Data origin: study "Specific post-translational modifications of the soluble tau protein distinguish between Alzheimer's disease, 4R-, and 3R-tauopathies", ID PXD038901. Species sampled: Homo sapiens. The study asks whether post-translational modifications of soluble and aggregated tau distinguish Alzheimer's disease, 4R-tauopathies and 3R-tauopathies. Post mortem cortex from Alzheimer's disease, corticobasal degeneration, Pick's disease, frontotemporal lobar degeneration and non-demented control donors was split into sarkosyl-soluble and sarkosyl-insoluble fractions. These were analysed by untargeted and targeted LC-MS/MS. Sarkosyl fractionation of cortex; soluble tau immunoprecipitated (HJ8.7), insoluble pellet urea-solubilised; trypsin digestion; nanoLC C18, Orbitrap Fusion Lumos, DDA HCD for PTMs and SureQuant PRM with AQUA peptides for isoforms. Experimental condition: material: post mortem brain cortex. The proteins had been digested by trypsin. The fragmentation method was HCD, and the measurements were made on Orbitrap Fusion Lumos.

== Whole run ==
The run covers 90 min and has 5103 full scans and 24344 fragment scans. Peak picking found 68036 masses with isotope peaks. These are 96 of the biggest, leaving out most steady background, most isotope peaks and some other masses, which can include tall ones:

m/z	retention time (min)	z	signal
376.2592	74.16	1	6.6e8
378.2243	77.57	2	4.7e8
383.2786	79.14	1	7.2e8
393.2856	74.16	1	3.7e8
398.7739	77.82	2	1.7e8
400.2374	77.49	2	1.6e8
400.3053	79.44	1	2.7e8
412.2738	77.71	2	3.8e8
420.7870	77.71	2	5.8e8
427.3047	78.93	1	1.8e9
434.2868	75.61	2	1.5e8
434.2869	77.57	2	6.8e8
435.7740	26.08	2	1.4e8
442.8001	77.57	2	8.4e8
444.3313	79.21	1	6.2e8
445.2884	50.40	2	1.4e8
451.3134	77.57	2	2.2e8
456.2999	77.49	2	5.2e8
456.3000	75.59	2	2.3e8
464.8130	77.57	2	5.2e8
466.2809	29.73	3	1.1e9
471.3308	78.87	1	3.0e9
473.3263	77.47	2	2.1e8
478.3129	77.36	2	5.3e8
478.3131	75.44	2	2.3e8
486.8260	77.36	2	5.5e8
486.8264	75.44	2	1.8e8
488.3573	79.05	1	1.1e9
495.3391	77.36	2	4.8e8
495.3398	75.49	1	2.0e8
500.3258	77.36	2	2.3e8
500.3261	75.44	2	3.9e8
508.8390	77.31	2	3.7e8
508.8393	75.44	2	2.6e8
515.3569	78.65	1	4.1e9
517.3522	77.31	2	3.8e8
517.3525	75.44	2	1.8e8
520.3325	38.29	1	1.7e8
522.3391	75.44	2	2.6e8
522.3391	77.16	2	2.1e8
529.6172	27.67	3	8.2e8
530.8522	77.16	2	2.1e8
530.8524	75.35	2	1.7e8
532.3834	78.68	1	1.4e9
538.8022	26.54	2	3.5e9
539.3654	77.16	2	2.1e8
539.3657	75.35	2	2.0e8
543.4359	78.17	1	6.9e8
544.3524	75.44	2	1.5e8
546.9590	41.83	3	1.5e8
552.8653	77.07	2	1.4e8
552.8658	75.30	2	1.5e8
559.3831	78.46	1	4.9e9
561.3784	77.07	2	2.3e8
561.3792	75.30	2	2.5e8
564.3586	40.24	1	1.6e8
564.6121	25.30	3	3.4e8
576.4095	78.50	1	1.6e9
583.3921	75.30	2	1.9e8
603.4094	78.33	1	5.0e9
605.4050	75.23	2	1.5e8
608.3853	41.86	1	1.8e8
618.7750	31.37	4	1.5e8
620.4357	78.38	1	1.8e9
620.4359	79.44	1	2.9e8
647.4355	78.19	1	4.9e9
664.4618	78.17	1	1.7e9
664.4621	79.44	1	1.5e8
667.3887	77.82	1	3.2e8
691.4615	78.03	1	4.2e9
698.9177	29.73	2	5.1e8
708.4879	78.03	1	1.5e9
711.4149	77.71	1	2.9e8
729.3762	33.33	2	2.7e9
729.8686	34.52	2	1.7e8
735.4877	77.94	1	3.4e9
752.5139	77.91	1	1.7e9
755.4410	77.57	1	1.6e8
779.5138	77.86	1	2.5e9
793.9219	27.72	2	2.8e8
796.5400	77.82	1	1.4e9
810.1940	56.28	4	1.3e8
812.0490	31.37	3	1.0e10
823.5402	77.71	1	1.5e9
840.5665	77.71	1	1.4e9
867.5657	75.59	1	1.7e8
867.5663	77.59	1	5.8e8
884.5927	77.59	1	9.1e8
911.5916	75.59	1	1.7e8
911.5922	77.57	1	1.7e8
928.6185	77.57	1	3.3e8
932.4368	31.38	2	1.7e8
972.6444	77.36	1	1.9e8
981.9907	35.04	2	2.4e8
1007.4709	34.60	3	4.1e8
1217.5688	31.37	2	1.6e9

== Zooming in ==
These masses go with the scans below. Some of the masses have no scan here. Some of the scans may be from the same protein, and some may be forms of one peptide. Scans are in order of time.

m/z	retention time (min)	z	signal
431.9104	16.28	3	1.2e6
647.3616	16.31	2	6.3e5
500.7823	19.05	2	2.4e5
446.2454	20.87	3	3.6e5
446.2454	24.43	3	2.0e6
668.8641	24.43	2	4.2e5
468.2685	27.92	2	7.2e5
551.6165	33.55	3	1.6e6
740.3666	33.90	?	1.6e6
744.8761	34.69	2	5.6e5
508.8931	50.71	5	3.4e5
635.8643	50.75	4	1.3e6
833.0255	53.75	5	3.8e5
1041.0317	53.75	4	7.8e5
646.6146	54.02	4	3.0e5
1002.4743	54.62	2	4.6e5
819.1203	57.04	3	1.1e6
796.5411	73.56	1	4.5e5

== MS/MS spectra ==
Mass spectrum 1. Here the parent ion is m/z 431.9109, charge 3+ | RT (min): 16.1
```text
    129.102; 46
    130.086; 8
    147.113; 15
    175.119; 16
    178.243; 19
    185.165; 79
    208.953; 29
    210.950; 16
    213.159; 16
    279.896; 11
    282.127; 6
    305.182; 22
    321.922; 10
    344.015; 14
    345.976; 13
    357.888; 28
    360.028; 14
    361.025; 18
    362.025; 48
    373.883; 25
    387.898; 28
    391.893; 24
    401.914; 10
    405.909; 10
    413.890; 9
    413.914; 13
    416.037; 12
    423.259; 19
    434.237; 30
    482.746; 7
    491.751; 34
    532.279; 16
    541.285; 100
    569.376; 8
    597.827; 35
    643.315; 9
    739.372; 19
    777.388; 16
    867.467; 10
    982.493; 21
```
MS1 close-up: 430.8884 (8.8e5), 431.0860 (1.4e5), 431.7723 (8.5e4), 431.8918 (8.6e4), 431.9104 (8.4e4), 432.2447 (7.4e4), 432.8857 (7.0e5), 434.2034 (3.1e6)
Peaks accounted for: 147.113 is y1 +K, 305.182 is y3 +GT, 739.372 is y6 +YRD, 867.467 is y7 +K, 434.237 is y7^2+, 982.493 is y8 +D, 491.751 is y8^2+, 541.285 is y9^2+ +V, 597.827 is y10^2+ +I, 213.159 is b2 +VI, 129.102 is y1-18, 130.086 is y1-17, 482.746 is y8-18^2+, 532.279 is y9-18^2+, 185.165 is a2
Call: VIVDKYRDGTK - 0.99
From: 2',3'-cyclic-nucleotide 3'-phosphodiesterase (CNP, P09543)

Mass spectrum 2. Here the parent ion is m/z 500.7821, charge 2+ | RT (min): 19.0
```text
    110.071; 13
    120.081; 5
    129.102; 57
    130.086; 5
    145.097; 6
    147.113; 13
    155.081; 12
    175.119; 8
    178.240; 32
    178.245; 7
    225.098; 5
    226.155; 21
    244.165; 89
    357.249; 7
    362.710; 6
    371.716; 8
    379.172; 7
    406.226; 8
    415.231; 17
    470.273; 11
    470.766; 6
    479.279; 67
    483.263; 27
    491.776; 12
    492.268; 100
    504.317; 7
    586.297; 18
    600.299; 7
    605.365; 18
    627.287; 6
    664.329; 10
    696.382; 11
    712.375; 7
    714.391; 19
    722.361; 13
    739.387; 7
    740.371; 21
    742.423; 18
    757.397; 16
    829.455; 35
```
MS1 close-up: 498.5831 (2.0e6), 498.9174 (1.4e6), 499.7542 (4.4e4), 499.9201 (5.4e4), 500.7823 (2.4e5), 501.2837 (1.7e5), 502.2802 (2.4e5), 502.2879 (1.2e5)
Peaks accounted for: 147.113 is y1 +K, 244.165 is y2 +P, 357.249 is y3 +L, 504.317 is y4 +F, 605.365 is y5 +T, 742.423 is y6 +H, 371.716 is y6^2+, 829.455 is y7 +S, 415.231 is y7^2+, 757.397 is b6, 129.102 is y1-18, 130.086 is y1-17, 226.155 is y2-18, 362.710 is y6-18^2+, 406.226 is y7-18^2+, 379.172 is b3-17, 627.287 is b5-17, 739.387 is b6-18, 740.371 is b6-17, 491.776 is p-18^2+, 492.268 is p-17^2+, 225.098 is internal SH, 110.071 is Imm-H, 120.081 is Imm-F
Call: (carb)-KSHTFLPK - 0.85
From: 2',3'-cyclic-nucleotide 3'-phosphodiesterase (CNP, P09543)

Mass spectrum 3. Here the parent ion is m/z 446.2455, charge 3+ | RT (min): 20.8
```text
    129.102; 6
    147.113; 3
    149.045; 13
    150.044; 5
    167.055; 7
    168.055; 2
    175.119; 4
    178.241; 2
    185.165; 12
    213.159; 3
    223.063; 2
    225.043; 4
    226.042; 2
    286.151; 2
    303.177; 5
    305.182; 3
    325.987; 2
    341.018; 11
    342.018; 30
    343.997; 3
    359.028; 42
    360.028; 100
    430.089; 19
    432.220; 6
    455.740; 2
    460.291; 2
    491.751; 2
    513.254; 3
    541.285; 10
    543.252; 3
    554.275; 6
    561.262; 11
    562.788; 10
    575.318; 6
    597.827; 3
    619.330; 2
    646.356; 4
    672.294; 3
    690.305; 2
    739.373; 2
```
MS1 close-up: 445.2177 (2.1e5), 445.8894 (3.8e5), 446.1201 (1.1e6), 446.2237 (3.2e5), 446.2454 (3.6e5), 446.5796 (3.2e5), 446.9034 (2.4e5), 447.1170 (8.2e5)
Peaks accounted for: 147.113 is y1 +K, 305.182 is y3 +GT, 739.373 is y6 +YRD, 455.740 is y7^2+ +K(carb), 513.254 is y8^2+ +D, 562.788 is y9^2+ +V, 619.330 is y10^2+ +I, 213.159 is b2 +VI, 129.102 is y1-18, 554.275 is y9-17^2+, 185.165 is a2
Call: VIVDK(carb)YRDGTK - 0.35; else (carb)-VIVDKYRDGTK - 0.05
Too few site-determining ions to place the modification firmly.
From: 2',3'-cyclic-nucleotide 3'-phosphodiesterase (CNP, P09543), if the peptide is right

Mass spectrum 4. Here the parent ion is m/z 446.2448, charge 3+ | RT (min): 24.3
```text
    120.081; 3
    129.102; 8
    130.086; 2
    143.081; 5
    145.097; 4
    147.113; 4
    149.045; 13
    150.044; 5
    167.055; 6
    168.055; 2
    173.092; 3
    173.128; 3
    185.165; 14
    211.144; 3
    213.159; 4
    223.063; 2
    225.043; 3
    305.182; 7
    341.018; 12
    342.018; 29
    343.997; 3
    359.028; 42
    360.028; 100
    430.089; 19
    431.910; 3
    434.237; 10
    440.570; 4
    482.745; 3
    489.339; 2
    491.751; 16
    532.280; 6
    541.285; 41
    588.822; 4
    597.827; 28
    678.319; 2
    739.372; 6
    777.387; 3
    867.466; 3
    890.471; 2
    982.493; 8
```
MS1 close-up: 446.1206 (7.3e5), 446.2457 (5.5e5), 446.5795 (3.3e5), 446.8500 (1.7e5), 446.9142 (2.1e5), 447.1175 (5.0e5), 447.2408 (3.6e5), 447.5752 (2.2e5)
Against scan 1, this peptide measures about 43.00 Da heavier. Recurring here: that scan's y3, y6, y7, y7^2+, y8, y8^2+, y9^2+ and y10^2+.
Peaks accounted for: 147.113 is y1 +K, 305.182 is y3 +GT, 739.372 is y6 +YRD, 867.466 is y7 +K, 434.237 is y7^2+, 982.493 is y8 +D, 491.751 is y8^2+, 541.285 is y9^2+ +V, 597.827 is y10^2+ +I, 143.081 is b1 +(carb)-V, 129.102 is y1-18, 130.086 is y1-17, 482.745 is y8-18^2+, 532.280 is y9-18^2+, 588.822 is y10-18^2+, 440.570 is p-17^3+
Call: (carb)-VIVDKYRDGTK - 0.90
From: 2',3'-cyclic-nucleotide 3'-phosphodiesterase (CNP, P09543)

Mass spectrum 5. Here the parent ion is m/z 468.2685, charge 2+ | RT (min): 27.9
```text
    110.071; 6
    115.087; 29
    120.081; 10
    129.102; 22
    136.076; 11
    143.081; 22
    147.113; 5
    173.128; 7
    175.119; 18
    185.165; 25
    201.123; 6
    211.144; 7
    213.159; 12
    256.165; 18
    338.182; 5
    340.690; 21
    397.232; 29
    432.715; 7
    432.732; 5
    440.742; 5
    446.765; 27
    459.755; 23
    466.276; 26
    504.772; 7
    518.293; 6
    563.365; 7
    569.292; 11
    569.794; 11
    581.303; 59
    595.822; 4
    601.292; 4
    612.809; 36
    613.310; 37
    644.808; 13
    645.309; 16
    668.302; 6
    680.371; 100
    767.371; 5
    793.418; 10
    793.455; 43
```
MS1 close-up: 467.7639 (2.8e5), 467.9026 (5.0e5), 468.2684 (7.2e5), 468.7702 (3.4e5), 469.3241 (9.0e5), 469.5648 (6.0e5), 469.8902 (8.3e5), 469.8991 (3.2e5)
Compared with scan 4, this peptide measures about 401.19 Da lighter. The peaks in common include that scan's b1. Moved by the same mass, divided by the ion's charge: scan 4's y6 to 338.182 (y2 here), y7 to 466.276 (y3 here), y8 to 581.303 (y4 here), y9^2+ to 340.690 (y5^2+ here), y10^2+ to 397.232 (y6^2+ here).
Peaks accounted for: 175.119 is y1 +R, 338.182 is y2 +Y, 466.276 is y3 +K, 581.303 is y4 +D, 680.371 is y5 +V, 340.690 is y5^2+, 793.455 is y6 +I, 397.232 is y6^2+, 143.081 is b1 +(carb)-V, 256.165 is b2 +I, 115.087 is a1, 459.755 is p-17^2+, 185.165 is internal IV-28, 213.159 is internal IV, 136.076 is Imm-Y
Call: (carb)-VIVDKYR - 0.80
From: 2',3'-cyclic-nucleotide 3'-phosphodiesterase (CNP, P09543), if the peptide is right

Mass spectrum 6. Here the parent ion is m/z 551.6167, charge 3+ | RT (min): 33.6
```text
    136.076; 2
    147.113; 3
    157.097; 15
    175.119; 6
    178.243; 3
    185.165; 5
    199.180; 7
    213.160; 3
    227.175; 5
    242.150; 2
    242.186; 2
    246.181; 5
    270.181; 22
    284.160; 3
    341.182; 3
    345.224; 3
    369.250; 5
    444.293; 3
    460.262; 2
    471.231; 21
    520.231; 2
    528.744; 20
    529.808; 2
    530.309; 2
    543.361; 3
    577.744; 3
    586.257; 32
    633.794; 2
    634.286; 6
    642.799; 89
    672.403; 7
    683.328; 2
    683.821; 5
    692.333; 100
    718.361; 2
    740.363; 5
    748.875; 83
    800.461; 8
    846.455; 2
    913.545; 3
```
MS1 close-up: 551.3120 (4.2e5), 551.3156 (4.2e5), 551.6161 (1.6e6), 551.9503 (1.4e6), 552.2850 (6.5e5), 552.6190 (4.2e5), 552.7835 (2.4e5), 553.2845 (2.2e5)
Peaks accounted for: 175.119 is y1 +R, 460.262 is y3 +RE, 471.231 is y7^2+, 528.744 is y8^2+ +D, 586.257 is y9^2+ +D, 642.799 is y10^2+ +L, 692.333 is y11^2+ +V, 748.875 is y12^2+ +L, 157.097 is b1 +(carb)-I, 270.181 is b2 +L, 369.250 is b3 +V, 520.231 is y8-17^2+, 577.744 is y9-17^2+, 633.794 is y10-18^2+, 634.286 is y10-17^2+, 683.328 is y11-18^2+, 683.821 is y11-17^2+, 740.363 is y12-17^2+, 242.186 is a2, 185.165 is internal LV-28, 213.160 is internal LV
Call: (carb)-ILVLDDTNHERER - 0.85
From: 2',3'-cyclic-nucleotide 3'-phosphodiesterase (CNP, P09543)

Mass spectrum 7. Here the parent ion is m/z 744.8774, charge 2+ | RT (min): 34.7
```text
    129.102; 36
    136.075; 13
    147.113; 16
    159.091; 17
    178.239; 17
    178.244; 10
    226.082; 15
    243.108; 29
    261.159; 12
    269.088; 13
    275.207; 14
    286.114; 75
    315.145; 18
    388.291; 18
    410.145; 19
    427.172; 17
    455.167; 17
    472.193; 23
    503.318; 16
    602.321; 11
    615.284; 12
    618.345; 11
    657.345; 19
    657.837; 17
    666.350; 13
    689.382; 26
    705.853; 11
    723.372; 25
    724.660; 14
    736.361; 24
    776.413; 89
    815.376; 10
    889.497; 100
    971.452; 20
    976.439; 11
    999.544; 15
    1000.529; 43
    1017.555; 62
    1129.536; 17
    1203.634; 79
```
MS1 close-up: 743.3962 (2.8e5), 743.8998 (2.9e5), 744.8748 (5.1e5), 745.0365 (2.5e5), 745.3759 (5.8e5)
Peaks accounted for: 147.113 is y1 +K, 275.207 is y2 +K, 388.291 is y3 +L, 503.318 is y4 +D, 618.345 is y5 +D, 689.382 is y6 +A, 776.413 is y7 +S, 889.497 is y8 +L, 1017.555 is y9 +Q, 1203.634 is y10 +W, 602.321 is y10^2+, 666.350 is y11^2+ +Q, 286.114 is b2 +(carb)-NQ, 472.193 is b3 +W, 129.102 is y1-18, 999.544 is y9-18, 1000.529 is y9-17, 657.345 is y11-18^2+, 657.837 is y11-17^2+, 269.088 is b2-17, 455.167 is b3-17, 736.361 is p-17^2+, 315.145 is internal QW, 159.091 is Imm-W
Call: (carb)-NQWQLSADDLKK - 0.75
From: 2',3'-cyclic-nucleotide 3'-phosphodiesterase (CNP, P09543), if the peptide is right

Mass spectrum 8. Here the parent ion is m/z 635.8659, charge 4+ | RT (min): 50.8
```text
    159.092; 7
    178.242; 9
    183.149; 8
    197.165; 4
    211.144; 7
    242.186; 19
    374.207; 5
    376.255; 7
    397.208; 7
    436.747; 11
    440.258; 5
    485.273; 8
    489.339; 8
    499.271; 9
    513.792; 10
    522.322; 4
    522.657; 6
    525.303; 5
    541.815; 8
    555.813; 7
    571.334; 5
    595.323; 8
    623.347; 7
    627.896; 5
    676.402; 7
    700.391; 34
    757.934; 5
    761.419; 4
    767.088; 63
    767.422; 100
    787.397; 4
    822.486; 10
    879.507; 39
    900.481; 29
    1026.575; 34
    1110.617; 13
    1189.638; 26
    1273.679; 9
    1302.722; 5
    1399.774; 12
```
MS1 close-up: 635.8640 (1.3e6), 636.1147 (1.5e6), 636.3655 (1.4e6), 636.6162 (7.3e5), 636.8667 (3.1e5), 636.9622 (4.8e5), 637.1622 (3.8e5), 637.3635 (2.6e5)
Peaks accounted for: 376.255 is y3 +TKK, 489.339 is y4 +L, 822.486 is y6 +WF, 879.507 is y7 +G, 440.258 is y7^2+, 1026.575 is y8 +F, 513.792 is y8^2+, 1189.638 is y9 +Y, 595.323 is y9^2+, 1302.722 is y10 +L, 1399.774 is y11 +P, 700.391 is y11^2+, 767.088 is y19^3+, 242.186 is b2 +LK, 571.334 is b10^2+, 676.402 is b12^2+ +PL, 757.934 is b13^2+ +Y, 183.149 is internal LP-28, 211.144 is internal LP, 374.207 is internal PLY, 397.208 is internal PGLE, 525.303 is internal PGLEK, 159.092 is Imm-W, 767.422 is y19^3+ isotope
Call: LKPGLEKDFLPLYFGWFLTKK - 0.90
From: 2',3'-cyclic-nucleotide 3'-phosphodiesterase (CNP, P09543)

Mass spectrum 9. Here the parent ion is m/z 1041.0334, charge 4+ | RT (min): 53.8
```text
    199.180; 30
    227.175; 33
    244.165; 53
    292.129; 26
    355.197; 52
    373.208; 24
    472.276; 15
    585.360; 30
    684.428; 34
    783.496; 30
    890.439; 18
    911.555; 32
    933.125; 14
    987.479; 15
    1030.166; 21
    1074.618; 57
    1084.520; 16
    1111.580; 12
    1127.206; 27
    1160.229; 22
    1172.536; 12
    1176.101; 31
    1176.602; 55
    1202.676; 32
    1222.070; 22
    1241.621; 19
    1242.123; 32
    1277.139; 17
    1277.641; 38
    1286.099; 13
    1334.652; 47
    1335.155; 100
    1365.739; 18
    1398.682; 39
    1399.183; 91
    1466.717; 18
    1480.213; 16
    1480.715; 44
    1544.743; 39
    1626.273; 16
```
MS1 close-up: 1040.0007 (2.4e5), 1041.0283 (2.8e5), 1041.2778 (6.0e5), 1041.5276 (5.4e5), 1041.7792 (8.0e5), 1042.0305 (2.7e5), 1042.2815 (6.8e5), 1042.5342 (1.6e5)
Peaks accounted for: 244.165 is y2 +PK, 373.208 is y3 +E, 472.276 is y4 +V, 585.360 is y5 +L, 684.428 is y6 +V, 783.496 is y7 +V, 911.555 is y8 +Q, 1074.618 is y9 +Y, 1202.676 is y10 +Q, 1365.739 is y11 +Y, 227.175 is b2 +IL, 1111.580 is b18^2+, 1176.101 is b19^2+ +E, 1241.621 is b20^2+ +M, 1277.139 is b21^2+ +A, 1334.652 is b22^2+ +D, 1398.682 is b23^2+ +Q, 1480.213 is b24^2+ +Y, 355.197 is y3-18, 199.180 is a2, 292.129 is internal QY, 1176.602 is b19^2+ isotope, 1242.123 is b20^2+ isotope, 1277.641 is b21^2+ isotope, 1335.155 is b22^2+ isotope, 1399.183 is b23^2+ isotope, 1480.715 is b24^2+ isotope
Call: ILVLDDTNHERERLEQLFEMADQYQYQVVLVEPK - 0.90
From: 2',3'-cyclic-nucleotide 3'-phosphodiesterase (CNP, P09543)

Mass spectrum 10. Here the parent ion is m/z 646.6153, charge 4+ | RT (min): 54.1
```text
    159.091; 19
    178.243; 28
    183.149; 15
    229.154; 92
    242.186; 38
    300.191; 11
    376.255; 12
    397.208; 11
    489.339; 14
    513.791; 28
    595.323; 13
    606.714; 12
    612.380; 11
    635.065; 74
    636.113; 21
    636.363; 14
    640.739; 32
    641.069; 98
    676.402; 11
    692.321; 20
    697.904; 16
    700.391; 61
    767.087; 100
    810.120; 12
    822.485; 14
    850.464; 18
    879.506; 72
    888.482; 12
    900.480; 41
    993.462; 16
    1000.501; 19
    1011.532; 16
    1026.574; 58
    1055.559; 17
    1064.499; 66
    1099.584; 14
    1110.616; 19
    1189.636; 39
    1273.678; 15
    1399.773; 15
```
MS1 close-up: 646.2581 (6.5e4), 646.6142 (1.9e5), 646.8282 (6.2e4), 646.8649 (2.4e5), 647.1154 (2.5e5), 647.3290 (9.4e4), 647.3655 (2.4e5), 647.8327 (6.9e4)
Peaks accounted for: nothing assigned
Call: unidentified

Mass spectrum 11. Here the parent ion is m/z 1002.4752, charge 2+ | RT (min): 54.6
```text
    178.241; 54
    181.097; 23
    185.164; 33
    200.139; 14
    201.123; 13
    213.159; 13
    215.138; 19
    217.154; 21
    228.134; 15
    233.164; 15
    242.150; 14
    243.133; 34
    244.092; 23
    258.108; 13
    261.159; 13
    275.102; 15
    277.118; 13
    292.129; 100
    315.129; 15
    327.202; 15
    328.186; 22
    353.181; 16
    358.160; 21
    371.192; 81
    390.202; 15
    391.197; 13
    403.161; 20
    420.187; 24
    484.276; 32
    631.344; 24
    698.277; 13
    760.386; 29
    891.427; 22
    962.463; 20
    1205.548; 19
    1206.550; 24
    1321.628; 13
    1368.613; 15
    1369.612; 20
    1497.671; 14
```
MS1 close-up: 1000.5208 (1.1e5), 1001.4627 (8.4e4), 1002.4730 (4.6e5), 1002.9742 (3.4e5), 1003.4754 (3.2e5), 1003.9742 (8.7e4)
Peaks accounted for: 217.154 is y2 +VV, 243.133 is b2 +LE, 371.192 is b3 +Q, 484.276 is b4 +L, 631.344 is b5 +F, 760.386 is b6 +E, 891.427 is b7 +M, 962.463 is b8 +A, 1205.548 is b10 +DQ, 1368.613 is b11 +Y, 327.202 is y3-18, 328.186 is y3-17, 353.181 is b3-18, 215.138 is a2, 315.129 is internal ADQ, 390.202 is internal LFE, 391.197 is internal YQV, 420.187 is internal QYQ, 1206.550 is b10 isotope, 1369.612 is b11 isotope
Call: LEQLFEMADQYQYQVV - 0.99
From: 2',3'-cyclic-nucleotide 3'-phosphodiesterase (CNP, P09543)

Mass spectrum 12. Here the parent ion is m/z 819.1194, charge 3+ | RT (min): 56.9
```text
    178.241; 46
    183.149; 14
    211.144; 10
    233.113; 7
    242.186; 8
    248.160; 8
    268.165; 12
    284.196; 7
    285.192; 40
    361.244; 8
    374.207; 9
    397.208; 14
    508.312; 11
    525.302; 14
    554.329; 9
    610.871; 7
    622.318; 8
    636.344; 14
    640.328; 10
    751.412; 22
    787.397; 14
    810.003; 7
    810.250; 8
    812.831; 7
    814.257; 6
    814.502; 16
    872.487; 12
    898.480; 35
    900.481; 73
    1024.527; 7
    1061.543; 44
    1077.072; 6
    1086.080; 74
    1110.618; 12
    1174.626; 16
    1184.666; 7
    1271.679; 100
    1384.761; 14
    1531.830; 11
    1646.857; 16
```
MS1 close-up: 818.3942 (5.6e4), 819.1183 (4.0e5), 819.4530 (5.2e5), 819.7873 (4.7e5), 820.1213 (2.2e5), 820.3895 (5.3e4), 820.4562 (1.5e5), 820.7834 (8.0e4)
Peaks accounted for: 248.160 is y2 +TK, 361.244 is y3 +L, 508.312 is y4 +F, 751.412 is y6 +GW, 898.480 is y7 +F, 1061.543 is y8 +Y, 1174.626 is y9 +L, 1271.679 is y10 +P, 636.344 is y10^2+, 1384.761 is y11 +L, 1531.830 is y12 +F, 1646.857 is y13 +D, 1086.080 is y18^2+, 285.192 is b2 +LK(carb), 1184.666 is b10, 1077.072 is y18-18^2+, 268.165 is b2-17, 183.149 is internal LP-28, 211.144 is internal LP, 374.207 is internal PLY, 397.208 is internal PGLE, 525.302 is internal PGLEK, 640.328 is internal PGLEKD
Call: LK(carb)PGLEKDFLPLYFGWFLTK - 0.55; else (carb)-LKPGLEKDFLPLYFGWFLTK - 0.30
Too few site-determining ions to place the modification firmly.
From: 2',3'-cyclic-nucleotide 3'-phosphodiesterase (CNP, P09543)

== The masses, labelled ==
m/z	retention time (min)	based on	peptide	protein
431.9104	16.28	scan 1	VIVDKYRDGTK	CNP
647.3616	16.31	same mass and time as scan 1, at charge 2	VIVDKYRDGTK	CNP
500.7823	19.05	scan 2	(carb)-KSHTFLPK	CNP
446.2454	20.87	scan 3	VIVDK(carb)YRDGTK (only a guess)	CNP, if the peptide is right
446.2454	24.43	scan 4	(carb)-VIVDKYRDGTK	CNP
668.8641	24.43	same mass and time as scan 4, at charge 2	(carb)-VIVDKYRDGTK	CNP
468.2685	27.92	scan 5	(carb)-VIVDKYR (uncertain)	CNP, if the peptide is right
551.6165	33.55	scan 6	(carb)-ILVLDDTNHERER	CNP
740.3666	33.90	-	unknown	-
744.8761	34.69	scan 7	(carb)-NQWQLSADDLKK (uncertain)	CNP, if the peptide is right
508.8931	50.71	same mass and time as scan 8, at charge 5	LKPGLEKDFLPLYFGWFLTKK	CNP
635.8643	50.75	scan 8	LKPGLEKDFLPLYFGWFLTKK	CNP
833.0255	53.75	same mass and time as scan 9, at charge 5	ILVLDDTNHERERLEQLFEMADQYQYQVVLVEPK	CNP
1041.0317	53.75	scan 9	ILVLDDTNHERERLEQLFEMADQYQYQVVLVEPK	CNP
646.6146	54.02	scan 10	unknown	-
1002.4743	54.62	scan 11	LEQLFEMADQYQYQVV	CNP
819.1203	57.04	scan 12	LK(carb)PGLEKDFLPLYFGWFLTK (site uncertain)	CNP
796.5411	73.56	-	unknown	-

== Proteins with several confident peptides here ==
- Scans 1, 2, 4, 6, 8, 9, 11 and 12: 7 peptides of 2',3'-cyclic-nucleotide 3'-phosphodiesterase (CNP, P09543). These scans cover residues 8-15, 69-79, 118-151 and 177-197 of its 421 residues. Scans 3, 5 and 7 may belong here too.